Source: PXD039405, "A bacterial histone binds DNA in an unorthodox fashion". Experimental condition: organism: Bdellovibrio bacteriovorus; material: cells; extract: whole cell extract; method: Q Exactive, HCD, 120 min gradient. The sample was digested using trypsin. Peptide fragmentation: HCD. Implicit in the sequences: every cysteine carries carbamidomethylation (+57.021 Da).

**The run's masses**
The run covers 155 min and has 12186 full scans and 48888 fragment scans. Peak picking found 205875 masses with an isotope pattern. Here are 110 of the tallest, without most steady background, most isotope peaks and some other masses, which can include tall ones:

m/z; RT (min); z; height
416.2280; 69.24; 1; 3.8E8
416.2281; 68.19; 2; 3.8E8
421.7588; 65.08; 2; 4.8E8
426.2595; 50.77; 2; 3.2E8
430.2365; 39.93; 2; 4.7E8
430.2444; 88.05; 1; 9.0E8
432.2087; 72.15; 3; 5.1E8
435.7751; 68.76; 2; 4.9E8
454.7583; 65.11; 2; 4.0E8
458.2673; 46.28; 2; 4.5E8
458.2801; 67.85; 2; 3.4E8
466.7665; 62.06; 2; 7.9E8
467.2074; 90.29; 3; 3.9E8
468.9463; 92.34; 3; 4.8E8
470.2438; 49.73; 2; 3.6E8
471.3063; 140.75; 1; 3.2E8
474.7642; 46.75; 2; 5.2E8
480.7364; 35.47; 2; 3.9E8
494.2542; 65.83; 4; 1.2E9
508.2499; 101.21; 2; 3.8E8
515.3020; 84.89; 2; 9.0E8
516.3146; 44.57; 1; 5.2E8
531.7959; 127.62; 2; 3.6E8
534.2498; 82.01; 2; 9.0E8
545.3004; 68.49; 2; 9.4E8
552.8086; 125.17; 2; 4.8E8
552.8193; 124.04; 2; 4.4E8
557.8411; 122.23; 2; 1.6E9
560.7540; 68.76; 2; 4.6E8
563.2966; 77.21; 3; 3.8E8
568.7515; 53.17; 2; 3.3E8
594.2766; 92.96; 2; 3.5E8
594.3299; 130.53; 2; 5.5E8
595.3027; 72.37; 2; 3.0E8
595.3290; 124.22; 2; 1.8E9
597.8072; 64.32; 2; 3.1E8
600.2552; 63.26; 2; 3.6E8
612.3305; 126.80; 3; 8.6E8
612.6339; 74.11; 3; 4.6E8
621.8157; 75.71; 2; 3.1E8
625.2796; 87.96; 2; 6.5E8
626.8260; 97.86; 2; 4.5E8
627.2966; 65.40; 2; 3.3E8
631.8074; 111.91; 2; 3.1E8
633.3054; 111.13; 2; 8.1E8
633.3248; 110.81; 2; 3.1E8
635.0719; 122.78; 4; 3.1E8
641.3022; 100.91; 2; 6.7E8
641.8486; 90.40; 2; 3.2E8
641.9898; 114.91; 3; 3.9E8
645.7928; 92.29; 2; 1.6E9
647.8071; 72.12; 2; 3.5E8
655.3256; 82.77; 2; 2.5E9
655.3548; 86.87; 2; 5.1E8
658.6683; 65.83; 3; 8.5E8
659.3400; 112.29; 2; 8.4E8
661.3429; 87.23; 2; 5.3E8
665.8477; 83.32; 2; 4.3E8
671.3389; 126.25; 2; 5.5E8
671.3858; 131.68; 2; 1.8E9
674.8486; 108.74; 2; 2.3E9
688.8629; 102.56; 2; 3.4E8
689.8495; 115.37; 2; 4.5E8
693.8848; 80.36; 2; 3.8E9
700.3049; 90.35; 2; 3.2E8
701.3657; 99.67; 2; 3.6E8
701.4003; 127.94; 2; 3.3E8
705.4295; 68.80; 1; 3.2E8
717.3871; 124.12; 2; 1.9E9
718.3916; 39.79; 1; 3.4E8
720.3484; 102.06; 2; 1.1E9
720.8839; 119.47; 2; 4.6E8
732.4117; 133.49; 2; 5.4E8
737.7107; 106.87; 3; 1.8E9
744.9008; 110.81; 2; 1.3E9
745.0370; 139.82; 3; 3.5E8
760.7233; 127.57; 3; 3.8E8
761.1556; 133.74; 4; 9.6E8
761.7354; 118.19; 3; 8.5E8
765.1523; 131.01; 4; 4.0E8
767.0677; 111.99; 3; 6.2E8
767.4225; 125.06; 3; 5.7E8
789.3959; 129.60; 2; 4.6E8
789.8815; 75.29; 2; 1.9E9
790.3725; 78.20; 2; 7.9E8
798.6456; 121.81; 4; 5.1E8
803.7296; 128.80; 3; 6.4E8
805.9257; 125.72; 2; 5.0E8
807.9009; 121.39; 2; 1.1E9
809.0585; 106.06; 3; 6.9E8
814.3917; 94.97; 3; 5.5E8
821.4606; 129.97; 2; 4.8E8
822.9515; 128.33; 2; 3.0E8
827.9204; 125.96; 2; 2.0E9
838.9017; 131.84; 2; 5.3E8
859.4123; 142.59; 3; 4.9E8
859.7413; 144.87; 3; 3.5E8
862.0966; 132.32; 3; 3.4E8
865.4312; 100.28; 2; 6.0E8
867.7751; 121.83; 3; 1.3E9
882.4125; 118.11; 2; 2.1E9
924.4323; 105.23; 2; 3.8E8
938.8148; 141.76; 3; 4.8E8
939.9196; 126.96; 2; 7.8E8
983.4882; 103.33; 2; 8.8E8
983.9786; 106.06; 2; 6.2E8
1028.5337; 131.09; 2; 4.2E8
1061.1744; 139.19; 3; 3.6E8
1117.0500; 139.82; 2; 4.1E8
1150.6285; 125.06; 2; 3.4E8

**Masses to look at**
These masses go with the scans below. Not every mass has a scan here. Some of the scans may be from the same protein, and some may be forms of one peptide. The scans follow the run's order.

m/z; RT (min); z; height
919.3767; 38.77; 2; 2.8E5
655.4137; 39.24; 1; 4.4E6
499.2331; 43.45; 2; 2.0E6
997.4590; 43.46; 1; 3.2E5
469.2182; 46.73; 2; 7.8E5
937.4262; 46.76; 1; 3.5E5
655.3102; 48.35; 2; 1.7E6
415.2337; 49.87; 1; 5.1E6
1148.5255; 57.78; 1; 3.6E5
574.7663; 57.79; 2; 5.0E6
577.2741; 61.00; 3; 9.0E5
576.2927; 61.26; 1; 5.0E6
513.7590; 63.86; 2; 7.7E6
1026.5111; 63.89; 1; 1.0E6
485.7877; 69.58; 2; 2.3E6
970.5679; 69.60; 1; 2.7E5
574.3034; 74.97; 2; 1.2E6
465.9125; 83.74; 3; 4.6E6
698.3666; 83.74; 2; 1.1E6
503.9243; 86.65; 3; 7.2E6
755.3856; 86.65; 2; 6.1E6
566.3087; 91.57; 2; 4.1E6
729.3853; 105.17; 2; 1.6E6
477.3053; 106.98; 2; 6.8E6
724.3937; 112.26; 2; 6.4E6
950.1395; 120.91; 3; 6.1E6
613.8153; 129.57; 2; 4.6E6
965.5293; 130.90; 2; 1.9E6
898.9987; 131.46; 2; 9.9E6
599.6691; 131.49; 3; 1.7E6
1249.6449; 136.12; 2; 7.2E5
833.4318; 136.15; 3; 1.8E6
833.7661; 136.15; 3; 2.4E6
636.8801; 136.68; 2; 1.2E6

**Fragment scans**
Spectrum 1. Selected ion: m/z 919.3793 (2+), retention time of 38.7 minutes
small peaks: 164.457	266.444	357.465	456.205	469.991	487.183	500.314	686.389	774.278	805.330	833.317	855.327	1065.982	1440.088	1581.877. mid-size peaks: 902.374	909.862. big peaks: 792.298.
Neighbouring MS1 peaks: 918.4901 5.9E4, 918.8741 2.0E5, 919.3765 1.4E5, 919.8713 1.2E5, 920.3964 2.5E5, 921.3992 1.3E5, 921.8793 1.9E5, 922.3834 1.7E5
Rank 1: unknown

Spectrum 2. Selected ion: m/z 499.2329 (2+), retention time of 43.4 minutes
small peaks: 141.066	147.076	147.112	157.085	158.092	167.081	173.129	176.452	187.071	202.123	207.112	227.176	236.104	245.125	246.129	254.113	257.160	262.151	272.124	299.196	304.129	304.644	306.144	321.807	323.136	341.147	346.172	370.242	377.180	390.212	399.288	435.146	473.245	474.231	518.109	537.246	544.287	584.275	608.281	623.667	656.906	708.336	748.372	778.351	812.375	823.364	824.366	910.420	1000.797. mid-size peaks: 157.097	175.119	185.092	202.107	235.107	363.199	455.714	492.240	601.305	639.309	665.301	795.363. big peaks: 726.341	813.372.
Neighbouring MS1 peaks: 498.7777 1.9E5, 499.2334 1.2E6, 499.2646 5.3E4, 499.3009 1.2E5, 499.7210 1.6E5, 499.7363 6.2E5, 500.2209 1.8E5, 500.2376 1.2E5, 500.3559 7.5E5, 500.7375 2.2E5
Rank 1: SPSSFETSR (0.99)
Peak annotations: 175.119 -> y1; 262.151 -> y2; 363.199 -> y3; 492.240 -> y4; 639.309 -> y5; 726.341 -> y6; 813.372 -> y7; 910.420 -> y8; 455.714 -> y8^2; 185.092 -> b2; 272.124 -> b3; 158.092 -> y1-NH3; 245.125 -> y2-NH3; 346.172 -> y3-NH3; 474.231 -> y4-H2O; 708.336 -> y6-H2O; 795.363 -> y7-H2O; 167.081 -> b2-H2O; 254.113 -> b3-H2O; 341.147 -> b4-H2O; 157.097 -> a2; 207.112 -> internal-SF-CO; 235.107 -> internal-SF

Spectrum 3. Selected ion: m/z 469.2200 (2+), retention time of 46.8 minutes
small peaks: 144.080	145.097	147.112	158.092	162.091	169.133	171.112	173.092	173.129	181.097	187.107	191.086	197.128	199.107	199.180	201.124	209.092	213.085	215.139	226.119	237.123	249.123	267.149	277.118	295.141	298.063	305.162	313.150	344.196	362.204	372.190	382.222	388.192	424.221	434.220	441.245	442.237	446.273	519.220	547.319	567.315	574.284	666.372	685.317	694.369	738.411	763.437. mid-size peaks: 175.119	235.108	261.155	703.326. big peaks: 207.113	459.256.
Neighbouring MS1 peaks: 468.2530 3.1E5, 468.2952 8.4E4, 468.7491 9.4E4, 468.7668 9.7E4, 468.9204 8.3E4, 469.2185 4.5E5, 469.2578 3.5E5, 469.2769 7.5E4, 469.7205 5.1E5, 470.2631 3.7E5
Rank 1: SFEDPTNK (0.90)
Peak annotations: 147.112 -> y1; 261.155 -> y2; 362.204 -> y3; 459.256 -> y4; 574.284 -> y5; 703.326 -> y6; 235.108 -> b2; 344.196 -> y3-H2O; 441.245 -> y4-H2O; 685.317 -> y6-H2O; 207.113 -> a2; 171.112 -> internal-PT-CO; 181.097 -> internal-PT-H2O; 199.107 -> internal-PT; 249.123 -> internal-FE-CO; 277.118 -> internal-FE; 295.141 -> internal-PTN-H2O; 313.150 -> internal-PTN

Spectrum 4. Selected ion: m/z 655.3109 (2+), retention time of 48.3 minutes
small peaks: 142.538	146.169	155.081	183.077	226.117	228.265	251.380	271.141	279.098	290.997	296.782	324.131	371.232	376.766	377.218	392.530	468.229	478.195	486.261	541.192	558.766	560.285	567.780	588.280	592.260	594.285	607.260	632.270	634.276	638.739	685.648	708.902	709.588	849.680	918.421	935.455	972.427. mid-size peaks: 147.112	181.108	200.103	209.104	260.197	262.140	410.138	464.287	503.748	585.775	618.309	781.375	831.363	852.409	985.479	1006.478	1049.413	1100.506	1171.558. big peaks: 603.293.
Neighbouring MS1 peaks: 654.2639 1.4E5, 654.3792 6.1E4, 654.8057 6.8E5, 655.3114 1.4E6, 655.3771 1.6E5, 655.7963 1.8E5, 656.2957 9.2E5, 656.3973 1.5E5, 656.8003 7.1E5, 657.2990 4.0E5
Rank 1: unidentified

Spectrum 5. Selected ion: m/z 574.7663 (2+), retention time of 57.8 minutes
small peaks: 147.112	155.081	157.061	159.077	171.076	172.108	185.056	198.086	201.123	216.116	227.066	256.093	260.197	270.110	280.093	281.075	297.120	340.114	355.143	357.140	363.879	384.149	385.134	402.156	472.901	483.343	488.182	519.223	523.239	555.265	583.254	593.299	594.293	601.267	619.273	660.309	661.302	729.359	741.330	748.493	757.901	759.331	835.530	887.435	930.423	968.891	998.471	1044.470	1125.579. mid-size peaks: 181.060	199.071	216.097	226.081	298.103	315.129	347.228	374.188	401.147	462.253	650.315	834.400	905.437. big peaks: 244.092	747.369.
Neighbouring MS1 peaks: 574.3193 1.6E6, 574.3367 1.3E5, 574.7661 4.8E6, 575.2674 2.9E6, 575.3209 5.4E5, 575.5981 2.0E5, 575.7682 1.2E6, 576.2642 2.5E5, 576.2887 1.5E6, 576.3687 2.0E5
Rank 1: NEASPGMDSLK (0.99)
Peak annotations: 147.112 -> y1; 260.197 -> y2; 347.228 -> y3; 462.253 -> y4; 593.299 -> y5; 650.315 -> y6; 747.369 -> y7; 374.188 -> y7^2; 834.400 -> y8; 905.437 -> y9; 244.092 -> b2; 315.129 -> b3; 402.156 -> b4; 729.359 -> y7-H2O; 887.435 -> y9-H2O; 226.081 -> b2-H2O; 227.066 -> b2-NH3; 297.120 -> b3-H2O; 298.103 -> b3-NH3; 384.149 -> b4-H2O; 385.134 -> b4-NH3; 216.097 -> a2; 155.081 -> internal-PG; 159.077 -> internal-AS; 201.123 -> internal-SL; 401.147 -> internal-PGMD; 488.182 -> internal-PGMDS; 601.267 -> internal-PGMDSL

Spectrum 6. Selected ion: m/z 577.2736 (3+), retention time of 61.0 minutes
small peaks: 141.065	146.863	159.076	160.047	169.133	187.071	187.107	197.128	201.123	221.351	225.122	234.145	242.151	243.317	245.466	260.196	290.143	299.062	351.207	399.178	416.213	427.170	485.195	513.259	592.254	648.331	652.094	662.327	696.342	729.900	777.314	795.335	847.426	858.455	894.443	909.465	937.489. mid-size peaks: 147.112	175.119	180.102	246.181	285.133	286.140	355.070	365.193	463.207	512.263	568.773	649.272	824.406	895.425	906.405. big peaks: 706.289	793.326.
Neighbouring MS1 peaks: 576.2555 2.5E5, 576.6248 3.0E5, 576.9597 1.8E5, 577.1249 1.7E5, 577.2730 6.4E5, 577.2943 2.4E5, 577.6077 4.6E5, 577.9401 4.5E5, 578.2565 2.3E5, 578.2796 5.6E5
Rank 1: LNHFPSQLSGGECQR (0.99)
Peak annotations: 175.119 -> y1; 463.207 -> y3; 592.254 -> y4; 649.272 -> y5; 706.289 -> y6; 793.326 -> y7; 906.405 -> y8; 365.193 -> b3; 512.263 -> b4; 696.342 -> b6; 824.406 -> b7; 937.489 -> b8; 159.076 -> internal-GE-CO; 187.071 -> internal-GE; 201.123 -> internal-LS; 242.151 -> internal-QL; 285.133 -> internal-HF; 399.178 -> internal-NHF; 416.213 -> internal-SQLS

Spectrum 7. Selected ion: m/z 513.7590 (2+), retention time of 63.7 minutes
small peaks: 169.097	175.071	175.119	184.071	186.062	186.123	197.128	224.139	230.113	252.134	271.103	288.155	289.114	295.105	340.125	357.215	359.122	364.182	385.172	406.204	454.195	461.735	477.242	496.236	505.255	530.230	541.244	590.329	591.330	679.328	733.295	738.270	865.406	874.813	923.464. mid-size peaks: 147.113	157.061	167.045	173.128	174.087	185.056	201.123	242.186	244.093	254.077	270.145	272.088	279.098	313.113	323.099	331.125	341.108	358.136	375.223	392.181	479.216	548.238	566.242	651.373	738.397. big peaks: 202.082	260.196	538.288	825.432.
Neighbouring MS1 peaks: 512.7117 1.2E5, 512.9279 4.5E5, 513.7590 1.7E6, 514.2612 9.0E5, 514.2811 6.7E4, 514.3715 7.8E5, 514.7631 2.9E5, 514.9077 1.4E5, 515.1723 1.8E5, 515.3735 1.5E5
Rank 1: SNSSIYDIK (0.99)
Peak annotations: 147.113 -> y1; 260.196 -> y2; 375.223 -> y3; 538.288 -> y4; 651.373 -> y5; 738.397 -> y6; 825.432 -> y7; 202.082 -> b2; 289.114 -> b3; 242.186 -> y2-H2O; 357.215 -> y3-H2O; 461.735 -> y8-NH3^2; 184.071 -> b2-H2O; 185.056 -> b2-NH3; 271.103 -> b3-H2O; 272.088 -> b3-NH3; 358.136 -> b4-H2O; 359.122 -> b4-NH3; 174.087 -> a2; 157.061 -> internal-SS-H2O; 173.128 -> internal-SI-CO; 175.071 -> internal-SS; 201.123 -> internal-SI; 270.145 -> internal-SSI-H2O; 279.098 -> internal-YD; 288.155 -> internal-SSI; 392.181 -> internal-IYD; 479.216 -> internal-SIYD

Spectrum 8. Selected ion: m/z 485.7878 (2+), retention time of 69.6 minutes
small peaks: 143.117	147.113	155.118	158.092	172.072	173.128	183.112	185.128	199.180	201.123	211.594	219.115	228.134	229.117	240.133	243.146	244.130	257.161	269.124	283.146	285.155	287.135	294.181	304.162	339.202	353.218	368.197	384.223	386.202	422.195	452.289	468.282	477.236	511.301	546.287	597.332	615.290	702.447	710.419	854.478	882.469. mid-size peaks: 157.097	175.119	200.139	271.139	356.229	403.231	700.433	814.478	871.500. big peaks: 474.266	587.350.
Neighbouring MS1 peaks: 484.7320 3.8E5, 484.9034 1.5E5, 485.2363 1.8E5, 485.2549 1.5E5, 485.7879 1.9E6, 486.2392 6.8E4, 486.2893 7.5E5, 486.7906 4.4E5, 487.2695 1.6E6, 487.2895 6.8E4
Rank 1: VGNIIAVER (0.99)
Peak annotations: 175.119 -> y1; 304.162 -> y2; 403.231 -> y3; 474.266 -> y4; 587.350 -> y5; 294.181 -> y5^2; 700.433 -> y6; 814.478 -> y7; 871.500 -> y8; 157.097 -> b2; 271.139 -> b3; 384.223 -> b4; 158.092 -> y1-NH3; 287.135 -> y2-NH3; 386.202 -> y3-NH3; 854.478 -> y8-NH3; 243.146 -> a3; 356.229 -> a4; 172.072 -> internal-GN; 185.128 -> internal-IA; 200.139 -> internal-NI-CO; 201.123 -> internal-VE-CO; 228.134 -> internal-NI; 229.117 -> internal-VE; 285.155 -> internal-GNI

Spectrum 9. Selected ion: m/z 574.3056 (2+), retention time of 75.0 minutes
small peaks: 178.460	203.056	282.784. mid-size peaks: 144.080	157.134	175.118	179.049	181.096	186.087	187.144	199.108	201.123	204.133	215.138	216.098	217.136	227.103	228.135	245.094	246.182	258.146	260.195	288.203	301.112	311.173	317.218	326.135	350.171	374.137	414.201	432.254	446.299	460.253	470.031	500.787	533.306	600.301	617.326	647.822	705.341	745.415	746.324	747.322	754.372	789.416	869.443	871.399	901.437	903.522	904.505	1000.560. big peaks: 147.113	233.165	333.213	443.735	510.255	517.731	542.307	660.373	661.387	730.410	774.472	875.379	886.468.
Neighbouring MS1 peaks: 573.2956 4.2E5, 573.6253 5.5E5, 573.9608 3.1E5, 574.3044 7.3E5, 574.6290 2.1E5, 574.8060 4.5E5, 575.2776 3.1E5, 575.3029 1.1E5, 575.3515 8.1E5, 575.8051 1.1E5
Rank 1: M(+15.99)PELSQISVK (0.99)
Peak annotations: 147.113 -> y1; 246.182 -> y2; 333.213 -> y3; 446.299 -> y4; 661.387 -> y6; 774.472 -> y7; 903.522 -> y8; 1000.560 -> y9; 500.787 -> y9^2; 245.094 -> b2; 374.137 -> b3; 181.096 -> b2-CH4SO; 510.255 -> b5-CH4SO; 542.307 -> parent-CH4SO^2

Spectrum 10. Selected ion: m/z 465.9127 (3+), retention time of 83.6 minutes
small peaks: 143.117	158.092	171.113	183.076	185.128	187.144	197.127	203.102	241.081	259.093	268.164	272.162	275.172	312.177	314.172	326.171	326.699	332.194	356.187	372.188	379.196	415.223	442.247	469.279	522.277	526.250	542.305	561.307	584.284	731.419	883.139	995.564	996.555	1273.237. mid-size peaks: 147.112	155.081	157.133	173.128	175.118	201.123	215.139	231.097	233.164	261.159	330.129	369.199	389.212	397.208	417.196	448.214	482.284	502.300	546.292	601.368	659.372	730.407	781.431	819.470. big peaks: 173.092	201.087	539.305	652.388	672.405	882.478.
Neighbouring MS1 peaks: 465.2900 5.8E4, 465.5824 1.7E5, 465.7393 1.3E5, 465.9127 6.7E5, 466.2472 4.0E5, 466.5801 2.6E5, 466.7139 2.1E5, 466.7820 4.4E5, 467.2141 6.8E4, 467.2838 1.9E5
Rank 1: AEEALTELGLGHR (0.99)
Peak annotations: 175.118 -> y1; 312.177 -> y2; 369.199 -> y3; 482.284 -> y4; 539.305 -> y5; 652.388 -> y6; 326.699 -> y6^2; 781.431 -> y7; 882.478 -> y8; 995.564 -> y9; 201.087 -> b2; 330.129 -> b3; 158.092 -> y1-NH3; 522.277 -> y5-NH3; 183.076 -> b2-H2O; 173.092 -> a2; 143.117 -> internal-LG-CO; 157.133 -> internal-AL-CO; 171.113 -> internal-LG; 185.128 -> internal-AL; 187.144 -> internal-LT-CO; 197.127 -> internal-LT-H2O; 203.102 -> internal-TE-CO; 215.139 -> internal-LT; 231.097 -> internal-TE; 241.081 -> internal-EE-H2O; 259.093 -> internal-EE; 314.172 -> internal-EAL

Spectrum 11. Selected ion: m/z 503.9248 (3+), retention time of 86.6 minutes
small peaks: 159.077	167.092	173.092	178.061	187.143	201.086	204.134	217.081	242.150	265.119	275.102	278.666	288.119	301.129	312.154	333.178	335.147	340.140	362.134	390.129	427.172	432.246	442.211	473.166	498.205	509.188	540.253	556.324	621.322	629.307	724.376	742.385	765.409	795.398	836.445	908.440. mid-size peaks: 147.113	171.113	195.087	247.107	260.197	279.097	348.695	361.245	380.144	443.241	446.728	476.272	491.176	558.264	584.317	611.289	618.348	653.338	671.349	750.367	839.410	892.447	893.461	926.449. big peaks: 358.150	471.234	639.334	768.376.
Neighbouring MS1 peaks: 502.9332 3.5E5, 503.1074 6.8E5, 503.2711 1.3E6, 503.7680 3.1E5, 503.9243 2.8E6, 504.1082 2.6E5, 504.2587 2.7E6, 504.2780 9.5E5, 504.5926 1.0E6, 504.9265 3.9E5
Rank 1: GHYLLSAEYDTLK (0.99)
Peak annotations: 147.113 -> y1; 260.197 -> y2; 361.245 -> y3; 476.272 -> y4; 639.334 -> y5; 768.376 -> y6; 839.410 -> y7; 926.449 -> y8; 195.087 -> b2; 358.150 -> b3; 471.234 -> b4; 584.317 -> b5; 671.349 -> b6; 742.385 -> b7; 621.322 -> y5-H2O; 750.367 -> y6-H2O; 908.440 -> y8-H2O; 340.140 -> b3-H2O; 653.338 -> b6-H2O; 724.376 -> b7-H2O; 167.092 -> a2; 443.241 -> a4; 556.324 -> a5; 159.077 -> internal-SA; 173.092 -> internal-AE-CO; 201.086 -> internal-AE; 217.081 -> internal-DT; 279.097 -> internal-YD; 288.119 -> internal-SAE; 301.129 -> internal-HY; 362.134 -> internal-YDT-H2O; 380.144 -> internal-YDT; 509.188 -> internal-EYDT
Probable second peptide in the scan: LGAFSVVEGK (2+, m/z 503.78): 171.113 -> b2; 204.134 -> y2; 242.150 -> b3; 333.178 -> y3; 432.246 -> y4; 618.348 -> y6; 765.409 -> y7; 836.445 -> y8

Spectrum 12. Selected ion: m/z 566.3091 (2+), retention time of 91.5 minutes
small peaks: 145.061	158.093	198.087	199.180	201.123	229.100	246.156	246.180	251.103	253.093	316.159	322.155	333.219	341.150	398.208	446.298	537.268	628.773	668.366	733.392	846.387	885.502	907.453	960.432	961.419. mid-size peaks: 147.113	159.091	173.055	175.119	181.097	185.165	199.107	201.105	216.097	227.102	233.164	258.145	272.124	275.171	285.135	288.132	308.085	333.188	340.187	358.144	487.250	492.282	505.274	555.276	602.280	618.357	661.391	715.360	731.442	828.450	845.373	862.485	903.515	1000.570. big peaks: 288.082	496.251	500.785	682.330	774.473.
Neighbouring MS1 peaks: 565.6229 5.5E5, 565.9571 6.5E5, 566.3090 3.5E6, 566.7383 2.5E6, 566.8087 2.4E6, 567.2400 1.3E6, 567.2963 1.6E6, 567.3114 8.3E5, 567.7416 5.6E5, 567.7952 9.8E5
Compared with scan 9, the neutral mass is about 15.99 Da lighter. Shared peaks include scan 9's y2, y3, y4, y6, y7, y8, y9 and y9^2. Shifted by that mass: that scan's b2 to 229.100, b3 to 358.144.
Rank 1: MPELSQISVK (0.99)
Peak annotations: 147.113 -> y1; 246.180 -> y2; 333.219 -> y3; 446.298 -> y4; 661.391 -> y6; 774.473 -> y7; 903.515 -> y8; 1000.570 -> y9; 500.785 -> y9^2; 229.100 -> b2; 358.144 -> b3; 885.502 -> y8-H2O; 492.282 -> y9-NH3^2; 201.105 -> a2; 340.187 -> internal-PEL; 555.276 -> internal-PELSQ; 668.366 -> internal-PELSQI
Probable second peptide in the scan: DGDYWYSAR (2+, m/z 566.74): 173.055 -> b2; 175.119 -> y1; 246.156 -> y2; 288.082 -> b3; 333.188 -> y3; 496.251 -> y4; 682.330 -> y5

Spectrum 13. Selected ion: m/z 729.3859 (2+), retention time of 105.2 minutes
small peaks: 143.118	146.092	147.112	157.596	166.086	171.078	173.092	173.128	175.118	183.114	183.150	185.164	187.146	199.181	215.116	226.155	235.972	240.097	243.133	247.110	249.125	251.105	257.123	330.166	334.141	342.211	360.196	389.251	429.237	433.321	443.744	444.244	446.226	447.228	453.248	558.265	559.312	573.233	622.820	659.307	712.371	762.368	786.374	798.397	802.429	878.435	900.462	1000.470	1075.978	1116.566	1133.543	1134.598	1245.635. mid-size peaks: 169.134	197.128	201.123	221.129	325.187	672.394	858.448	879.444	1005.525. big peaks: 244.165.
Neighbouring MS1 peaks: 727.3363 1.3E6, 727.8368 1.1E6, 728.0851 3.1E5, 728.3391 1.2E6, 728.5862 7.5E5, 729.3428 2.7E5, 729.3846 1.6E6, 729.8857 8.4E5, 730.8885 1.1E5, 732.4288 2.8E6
Rank 1: PVQQFGELLSDPK (0.99)
Peak annotations: 147.112 -> y1; 244.165 -> y2; 446.226 -> y4; 559.312 -> y5; 672.394 -> y6; 858.448 -> y8; 1005.525 -> y9; 197.128 -> b2; 325.187 -> b3; 453.248 -> b4; 786.374 -> b7; 226.155 -> y2-H2O; 1116.566 -> y10-NH3; 622.820 -> y11-NH3^2; 169.134 -> a2; 173.128 -> internal-LS-CO; 183.114 -> internal-LS-H2O; 201.123 -> internal-LS; 243.133 -> internal-EL; 257.123 -> internal-QQ; 334.141 -> internal-FGE; 429.237 -> internal-LLSD

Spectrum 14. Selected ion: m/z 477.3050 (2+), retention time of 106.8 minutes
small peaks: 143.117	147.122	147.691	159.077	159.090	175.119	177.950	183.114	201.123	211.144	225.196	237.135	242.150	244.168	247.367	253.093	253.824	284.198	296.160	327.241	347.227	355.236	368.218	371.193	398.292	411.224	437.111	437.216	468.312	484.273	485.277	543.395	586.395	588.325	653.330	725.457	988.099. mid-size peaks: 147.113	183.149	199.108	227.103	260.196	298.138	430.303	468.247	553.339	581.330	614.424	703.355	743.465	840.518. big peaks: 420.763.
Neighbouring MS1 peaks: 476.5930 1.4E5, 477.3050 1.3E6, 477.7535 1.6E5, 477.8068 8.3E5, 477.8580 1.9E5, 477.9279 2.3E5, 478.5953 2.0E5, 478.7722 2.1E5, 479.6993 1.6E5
Rank 1: LPEALGILK (0.99)
Peak annotations: 147.113 -> y1; 260.196 -> y2; 430.303 -> y4; 614.424 -> y6; 743.465 -> y7; 840.518 -> y8; 420.763 -> y8^2; 211.144 -> b2; 411.224 -> b4; 581.330 -> b6; 725.457 -> y7-H2O; 183.149 -> a2; 199.108 -> internal-PE-CO; 227.103 -> internal-PE; 242.150 -> internal-ALG; 284.198 -> internal-LGI; 298.138 -> internal-PEA; 355.236 -> internal-ALGI; 371.193 -> internal-EALG; 468.247 -> internal-PEALG

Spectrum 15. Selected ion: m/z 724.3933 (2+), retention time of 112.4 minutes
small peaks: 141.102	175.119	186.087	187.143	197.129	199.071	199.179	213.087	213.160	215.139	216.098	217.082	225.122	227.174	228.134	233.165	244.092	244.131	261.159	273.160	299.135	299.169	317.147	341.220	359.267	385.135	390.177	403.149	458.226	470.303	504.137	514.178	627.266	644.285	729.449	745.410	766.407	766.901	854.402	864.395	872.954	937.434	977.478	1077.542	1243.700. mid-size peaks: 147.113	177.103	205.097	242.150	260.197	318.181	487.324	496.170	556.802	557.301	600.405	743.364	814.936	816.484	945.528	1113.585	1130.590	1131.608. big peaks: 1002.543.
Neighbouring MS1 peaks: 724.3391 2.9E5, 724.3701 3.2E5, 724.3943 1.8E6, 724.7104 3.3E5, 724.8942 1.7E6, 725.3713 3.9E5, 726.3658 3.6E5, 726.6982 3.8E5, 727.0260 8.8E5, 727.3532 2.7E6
Rank 1: GFLQGESEIQVLK (0.99)
Peak annotations: 147.113 -> y1; 260.197 -> y2; 359.267 -> y3; 487.324 -> y4; 600.405 -> y5; 729.449 -> y6; 816.484 -> y7; 945.528 -> y8; 1002.543 -> y9; 1130.590 -> y10; 1243.700 -> y11; 205.097 -> b2; 318.181 -> b3; 470.303 -> y4-NH3; 1113.585 -> y10-NH3; 556.802 -> y10-H2O^2; 557.301 -> y10-NH3^2; 177.103 -> a2; 186.087 -> internal-QG; 199.071 -> internal-ES-H2O; 213.160 -> internal-VL; 217.082 -> internal-ES; 228.134 -> internal-QV; 233.165 -> internal-FL-CO; 242.150 -> internal-LQ; 261.159 -> internal-FL; 299.169 -> internal-LQG; 341.220 -> internal-IQV; 403.149 -> internal-GESE; 458.226 -> internal-SEIQ

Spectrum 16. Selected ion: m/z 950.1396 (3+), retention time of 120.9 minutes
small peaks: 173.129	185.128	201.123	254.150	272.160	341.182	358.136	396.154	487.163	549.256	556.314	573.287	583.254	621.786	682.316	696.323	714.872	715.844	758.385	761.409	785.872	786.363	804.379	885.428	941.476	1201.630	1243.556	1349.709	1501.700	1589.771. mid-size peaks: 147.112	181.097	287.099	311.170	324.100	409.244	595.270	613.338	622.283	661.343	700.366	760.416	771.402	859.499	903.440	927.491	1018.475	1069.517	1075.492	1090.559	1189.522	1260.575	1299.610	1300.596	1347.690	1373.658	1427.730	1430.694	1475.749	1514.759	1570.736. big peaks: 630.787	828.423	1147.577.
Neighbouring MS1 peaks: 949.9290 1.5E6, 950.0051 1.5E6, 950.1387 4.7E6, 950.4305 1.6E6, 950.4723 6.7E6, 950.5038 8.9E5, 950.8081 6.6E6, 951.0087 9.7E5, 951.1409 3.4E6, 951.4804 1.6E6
Rank 1: KVETDSGSVDGNALGASIGYVGASGFYVK (0.99)
Peak annotations: 147.112 -> y1; 409.244 -> y3; 556.314 -> y4; 613.338 -> y5; 700.366 -> y6; 771.402 -> y7; 828.423 -> y8; 927.491 -> y9; 1090.559 -> y10; 1147.577 -> y11; 1347.690 -> y13; 1475.749 -> y15; 573.287 -> b5; 804.379 -> b8; 903.440 -> b9; 1018.475 -> b10; 1075.492 -> b11; 1189.522 -> b12; 595.270 -> b12^2; 1260.575 -> b13; 630.787 -> b13^2; 1373.658 -> b14; 715.844 -> b15^2; 1501.700 -> b16; 786.363 -> b8-H2O; 885.428 -> b9-H2O; 1243.556 -> b13-NH3; 621.786 -> b13-H2O^2; 622.283 -> b13-NH3^2; 1570.736 -> b17-H2O; 785.872 -> b17-H2O^2; 173.129 -> internal-SI-CO; 185.128 -> internal-AL; 201.123 -> internal-SI; 254.150 -> internal-ASI-H2O; 272.160 -> internal-ASI; 287.099 -> internal-DGN; 358.136 -> internal-DGNA
Probable second peptide in the scan: YCYITEPIYFSEGEK (2+, m/z 949.92): 324.100 -> b2; 487.163 -> b3; 696.323 -> y6; 1069.517 -> y9; 1299.610 -> y11

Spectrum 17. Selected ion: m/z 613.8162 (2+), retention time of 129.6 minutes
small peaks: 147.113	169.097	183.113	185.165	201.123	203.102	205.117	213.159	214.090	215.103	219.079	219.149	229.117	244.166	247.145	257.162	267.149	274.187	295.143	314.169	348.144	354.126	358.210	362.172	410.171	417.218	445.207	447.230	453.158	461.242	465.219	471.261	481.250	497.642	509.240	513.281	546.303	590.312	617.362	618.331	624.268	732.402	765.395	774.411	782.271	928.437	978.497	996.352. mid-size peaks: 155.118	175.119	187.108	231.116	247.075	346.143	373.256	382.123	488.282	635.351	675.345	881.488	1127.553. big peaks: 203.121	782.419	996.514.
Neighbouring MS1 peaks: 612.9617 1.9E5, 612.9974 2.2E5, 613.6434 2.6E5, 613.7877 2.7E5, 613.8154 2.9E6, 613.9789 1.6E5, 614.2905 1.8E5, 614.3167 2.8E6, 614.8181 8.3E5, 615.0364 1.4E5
Rank 1: VMDVFFDVVR (0.99)
Peak annotations: 175.119 -> y1; 274.187 -> y2; 373.256 -> y3; 488.282 -> y4; 635.351 -> y5; 782.419 -> y6; 881.488 -> y7; 996.514 -> y8; 1127.553 -> y9; 231.116 -> b2; 346.143 -> b3; 445.207 -> b4; 257.162 -> y2-NH3; 471.261 -> y4-NH3; 765.395 -> y6-NH3; 978.497 -> y8-H2O; 203.121 -> a2; 417.218 -> a4; 187.108 -> internal-DV-CO; 215.103 -> internal-DV; 219.079 -> internal-MD-CO; 219.149 -> internal-VF-CO; 247.075 -> internal-MD; 247.145 -> internal-VF; 267.149 -> internal-FF-CO; 295.143 -> internal-FF; 314.169 -> internal-DVV; 362.172 -> internal-DVF; 410.171 -> internal-FFD; 461.242 -> internal-FDVV; 509.240 -> internal-DVFF

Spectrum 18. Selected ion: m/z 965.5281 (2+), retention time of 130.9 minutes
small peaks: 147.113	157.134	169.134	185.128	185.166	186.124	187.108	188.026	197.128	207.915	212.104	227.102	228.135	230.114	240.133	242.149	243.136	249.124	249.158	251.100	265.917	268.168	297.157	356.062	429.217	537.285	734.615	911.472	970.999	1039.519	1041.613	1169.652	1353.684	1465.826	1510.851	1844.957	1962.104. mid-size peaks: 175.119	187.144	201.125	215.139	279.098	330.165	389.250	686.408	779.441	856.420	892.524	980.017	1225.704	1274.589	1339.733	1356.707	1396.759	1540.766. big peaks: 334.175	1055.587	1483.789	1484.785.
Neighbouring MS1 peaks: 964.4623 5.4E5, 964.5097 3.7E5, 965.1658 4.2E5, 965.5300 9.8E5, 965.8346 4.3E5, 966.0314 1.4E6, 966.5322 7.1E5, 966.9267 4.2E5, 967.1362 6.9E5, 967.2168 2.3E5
Rank 1: LGYISGNGLYLGGLYTLR (0.99)
Peak annotations: 175.119 -> y1; 389.250 -> y3; 779.441 -> y7; 892.524 -> y8; 1055.587 -> y9; 1225.704 -> y11; 1339.733 -> y12; 1396.759 -> y13; 1483.789 -> y14; 334.175 -> b3; 187.144 -> internal-TL-CO; 197.128 -> internal-TL-H2O; 201.125 -> internal-IS; 215.139 -> internal-TL; 228.135 -> internal-LGG; 1484.785 -> y14 M+1

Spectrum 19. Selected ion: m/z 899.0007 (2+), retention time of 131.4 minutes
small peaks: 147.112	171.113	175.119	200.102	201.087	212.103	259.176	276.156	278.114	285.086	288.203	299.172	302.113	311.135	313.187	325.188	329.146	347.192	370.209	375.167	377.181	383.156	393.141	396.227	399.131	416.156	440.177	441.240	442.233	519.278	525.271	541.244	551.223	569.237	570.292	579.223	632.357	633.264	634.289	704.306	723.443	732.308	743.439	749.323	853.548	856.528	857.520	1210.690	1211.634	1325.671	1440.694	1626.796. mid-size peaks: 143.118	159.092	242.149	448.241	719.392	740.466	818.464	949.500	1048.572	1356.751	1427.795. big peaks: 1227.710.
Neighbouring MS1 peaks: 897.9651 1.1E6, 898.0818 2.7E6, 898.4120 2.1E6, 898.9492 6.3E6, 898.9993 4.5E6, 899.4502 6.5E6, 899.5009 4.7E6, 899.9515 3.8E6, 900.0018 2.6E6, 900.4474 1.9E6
Rank 1: AGLQAEPNYLPLLELR (0.99)
Peak annotations: 175.119 -> y1; 288.203 -> y2; 740.466 -> y6; 853.548 -> y7; 1227.710 -> y10; 1356.751 -> y11; 1427.795 -> y12; 242.149 -> b3; 370.209 -> b4; 570.292 -> b6; 723.443 -> y6-NH3; 1210.690 -> y10-NH3; 299.172 -> internal-GLQ; 311.135 -> internal-QAE-H2O; 313.187 -> internal-LQA; 329.146 -> internal-QAE; 375.167 -> internal-PNY; 442.233 -> internal-LQAE

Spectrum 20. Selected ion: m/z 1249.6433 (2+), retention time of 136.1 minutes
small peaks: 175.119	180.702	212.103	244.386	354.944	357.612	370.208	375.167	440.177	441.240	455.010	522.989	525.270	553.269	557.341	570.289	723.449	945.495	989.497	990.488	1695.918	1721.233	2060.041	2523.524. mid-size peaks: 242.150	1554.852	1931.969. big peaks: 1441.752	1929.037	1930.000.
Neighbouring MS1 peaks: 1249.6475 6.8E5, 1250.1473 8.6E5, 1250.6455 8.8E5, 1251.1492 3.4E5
Against scan 19, this peptide measures about 701.29 Da heavier. Shared peaks include that scan's b3, b4 and b6. Moved by the same mass: scan 19's y2 to 989.497 (y8 here), y6 to 1441.752 (y12 here).
Rank 1: AGLQAEPNYLPLLELRDQLESE (0.90)
Peak annotations: 989.497 -> y8; 1441.752 -> y12; 242.150 -> b3; 370.208 -> b4; 570.289 -> b6; 375.167 -> internal-PNY

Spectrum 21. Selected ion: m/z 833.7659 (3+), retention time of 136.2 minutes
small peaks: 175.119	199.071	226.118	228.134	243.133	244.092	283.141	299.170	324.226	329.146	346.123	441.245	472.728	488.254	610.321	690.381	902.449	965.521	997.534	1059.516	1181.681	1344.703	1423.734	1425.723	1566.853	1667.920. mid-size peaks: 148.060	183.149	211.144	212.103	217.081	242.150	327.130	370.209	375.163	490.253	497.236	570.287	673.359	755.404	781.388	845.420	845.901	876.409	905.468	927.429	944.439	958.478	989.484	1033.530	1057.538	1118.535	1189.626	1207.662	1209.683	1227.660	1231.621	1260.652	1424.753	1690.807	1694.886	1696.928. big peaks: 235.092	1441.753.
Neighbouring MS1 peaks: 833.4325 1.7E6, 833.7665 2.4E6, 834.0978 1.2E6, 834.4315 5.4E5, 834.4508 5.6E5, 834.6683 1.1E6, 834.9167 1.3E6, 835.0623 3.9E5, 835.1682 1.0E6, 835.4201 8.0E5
Rank 1: AGLQAEPNYLPLLELRDQLESE via the M+1 peak (0.99)
Peak annotations: 148.060 -> y1; 235.092 -> y2; 876.409 -> y7; 989.484 -> y8; 1118.535 -> y9; 1231.621 -> y10; 1344.703 -> y11; 1441.753 -> y12; 242.150 -> b3; 370.209 -> b4; 441.245 -> b5; 570.287 -> b6; 781.388 -> b8; 944.439 -> b9; 1057.538 -> b10; 217.081 -> y2-H2O; 346.123 -> y3-H2O; 1423.734 -> y12-H2O; 927.429 -> b9-NH3; 183.149 -> internal-LP-CO; 211.144 -> internal-LP; 212.103 -> internal-PN; 243.133 -> internal-LE; 244.092 -> internal-DQ; 299.170 -> internal-GLQ; 324.226 -> internal-LPL; 329.146 -> internal-QAE; 375.163 -> internal-PNY; 488.254 -> internal-PNYL

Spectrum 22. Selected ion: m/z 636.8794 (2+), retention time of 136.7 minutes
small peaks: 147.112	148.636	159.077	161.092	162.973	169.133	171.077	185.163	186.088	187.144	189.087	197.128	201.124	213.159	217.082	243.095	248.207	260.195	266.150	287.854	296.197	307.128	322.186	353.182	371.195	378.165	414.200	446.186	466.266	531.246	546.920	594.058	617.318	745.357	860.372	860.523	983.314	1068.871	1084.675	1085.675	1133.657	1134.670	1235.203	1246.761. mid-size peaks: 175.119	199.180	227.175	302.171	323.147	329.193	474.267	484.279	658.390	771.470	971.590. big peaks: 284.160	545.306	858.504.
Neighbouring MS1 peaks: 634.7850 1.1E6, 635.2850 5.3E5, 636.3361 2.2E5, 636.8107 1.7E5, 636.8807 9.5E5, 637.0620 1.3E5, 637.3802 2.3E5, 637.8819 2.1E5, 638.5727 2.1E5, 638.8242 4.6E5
Rank 1: STLLSILAGLER (0.90); or STLLSLLAGLER (0.10)
The sequence fits with Ile and with Leu.
Peak annotations, taking the likeliest candidate: 175.119 -> y1; 474.267 -> y4; 545.306 -> y5; 658.390 -> y6; 771.470 -> y7; 858.504 -> y8; 971.590 -> y9; 1084.675 -> y10; 189.087 -> b2; 302.171 -> b3; 171.077 -> b2-H2O; 284.160 -> b3-H2O; 484.279 -> b5-H2O; 161.092 -> a2; 199.180 -> internal-LL-CO; 201.124 -> internal-LS; 227.175 -> internal-LL; 371.195 -> internal-AGLE; 1085.675 -> y10 M+1

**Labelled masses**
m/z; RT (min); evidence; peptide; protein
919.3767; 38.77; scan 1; unassigned; -
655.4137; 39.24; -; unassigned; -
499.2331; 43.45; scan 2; SPSSFETSR; Uncharacterized protein (Q6MQ38)
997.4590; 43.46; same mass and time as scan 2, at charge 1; SPSSFETSR; Uncharacterized protein (Q6MQ38)
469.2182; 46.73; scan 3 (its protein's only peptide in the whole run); SFEDPTNK; tilS (rests on one peptide)
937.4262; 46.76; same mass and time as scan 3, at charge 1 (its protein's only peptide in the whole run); SFEDPTNK; tilS (rests on one peptide)
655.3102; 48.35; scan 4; unassigned; -
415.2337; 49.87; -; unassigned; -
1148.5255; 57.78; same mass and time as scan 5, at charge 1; NEASPGMDSLK; Outer membrane protein beta-barrel domain-containing protein (Q6MM32)
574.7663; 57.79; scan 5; NEASPGMDSLK; Outer membrane protein beta-barrel domain-containing protein (Q6MM32)
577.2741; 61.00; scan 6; LNHFPSQLSGGECQR; ABC-type transporter, ATP-binding protein (Q6MQW2)
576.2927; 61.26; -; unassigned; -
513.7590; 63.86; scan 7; SNSSIYDIK; Outer membrane protein beta-barrel domain-containing protein (Q6MM32)
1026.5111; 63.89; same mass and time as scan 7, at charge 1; SNSSIYDIK; Outer membrane protein beta-barrel domain-containing protein (Q6MM32)
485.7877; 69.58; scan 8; VGNIIAVER; Uncharacterized protein (Q6MQ38)
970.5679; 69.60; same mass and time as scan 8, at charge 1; VGNIIAVER; Uncharacterized protein (Q6MQ38)
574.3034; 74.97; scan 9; M(+15.99)PELSQISVK; Uncharacterized protein (Q6MIN4)
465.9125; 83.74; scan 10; AEEALTELGLGHR; ABC-type transporter, ATP-binding protein (Q6MQW2)
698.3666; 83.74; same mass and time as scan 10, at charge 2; AEEALTELGLGHR; ABC-type transporter, ATP-binding protein (Q6MQW2)
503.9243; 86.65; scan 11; GHYLLSAEYDTLK; Outer membrane protein beta-barrel domain-containing protein (Q6MM32)
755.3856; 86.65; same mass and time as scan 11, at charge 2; GHYLLSAEYDTLK; Outer membrane protein beta-barrel domain-containing protein (Q6MM32)
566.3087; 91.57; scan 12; MPELSQISVK; Uncharacterized protein (Q6MIN4)
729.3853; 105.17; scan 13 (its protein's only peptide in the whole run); PVQQFGELLSDPK; Phosphatidic acid phosphatase type 2/haloperoxidase domain-containing protein (Q6MH55) (rests on one peptide)
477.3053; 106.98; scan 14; LPEALGILK; Uncharacterized protein (Q6MIN4)
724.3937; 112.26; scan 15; GFLQGESEIQVLK; ABC-type transporter, ATP-binding protein (Q6MQW2)
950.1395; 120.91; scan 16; KVETDSGSVDGNALGASIGYVGASGFYVK; Outer membrane protein beta-barrel domain-containing protein (Q6MM32)
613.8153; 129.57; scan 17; VMDVFFDVVR; ABC-type transporter, ATP-binding protein (Q6MQW2)
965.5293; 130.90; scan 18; LGYISGNGLYLGGLYTLR; Outer membrane protein beta-barrel domain-containing protein (Q6MM32)
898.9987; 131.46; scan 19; AGLQAEPNYLPLLELR; Uncharacterized protein (Q6MIN4)
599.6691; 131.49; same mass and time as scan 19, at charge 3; AGLQAEPNYLPLLELR; Uncharacterized protein (Q6MIN4)
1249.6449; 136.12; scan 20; AGLQAEPNYLPLLELRDQLESE; Uncharacterized protein (Q6MIN4)
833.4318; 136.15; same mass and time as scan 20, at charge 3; AGLQAEPNYLPLLELRDQLESE; Uncharacterized protein (Q6MIN4)
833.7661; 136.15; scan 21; AGLQAEPNYLPLLELRDQLESE via the M+1 peak; Uncharacterized protein (Q6MIN4)
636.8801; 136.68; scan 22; STLLSILAGLER; ABC-type transporter, ATP-binding protein (Q6MQW2)

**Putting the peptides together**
- Scans 2 and 8: 2 peptides of Uncharacterized protein (Bd0647, Q6MQ38). These scans cover residues 23-31 and 102-110 of its 131 residues.
- Scans 5, 7, 11, 16 and 18: 5 peptides of Outer membrane protein beta-barrel domain-containing protein (Bd1815, Q6MM32). These scans cover residues 52-120 and 155-165 of its 179 residues.
- Scans 6, 10, 15, 17 and 22: 5 peptides of ABC-type transporter, ATP-binding protein (Bd0341, Q6MQW2). These scans cover residues 11-23, 46-57, 121-148 and 179-188 of its 221 residues.
- Scans 9, 12, 14, 19, 20 and 21: 4 peptides of Uncharacterized protein (Bd3119, Q6MIN4). These scans cover residues 494-512 and 569-590 of its 590 residues.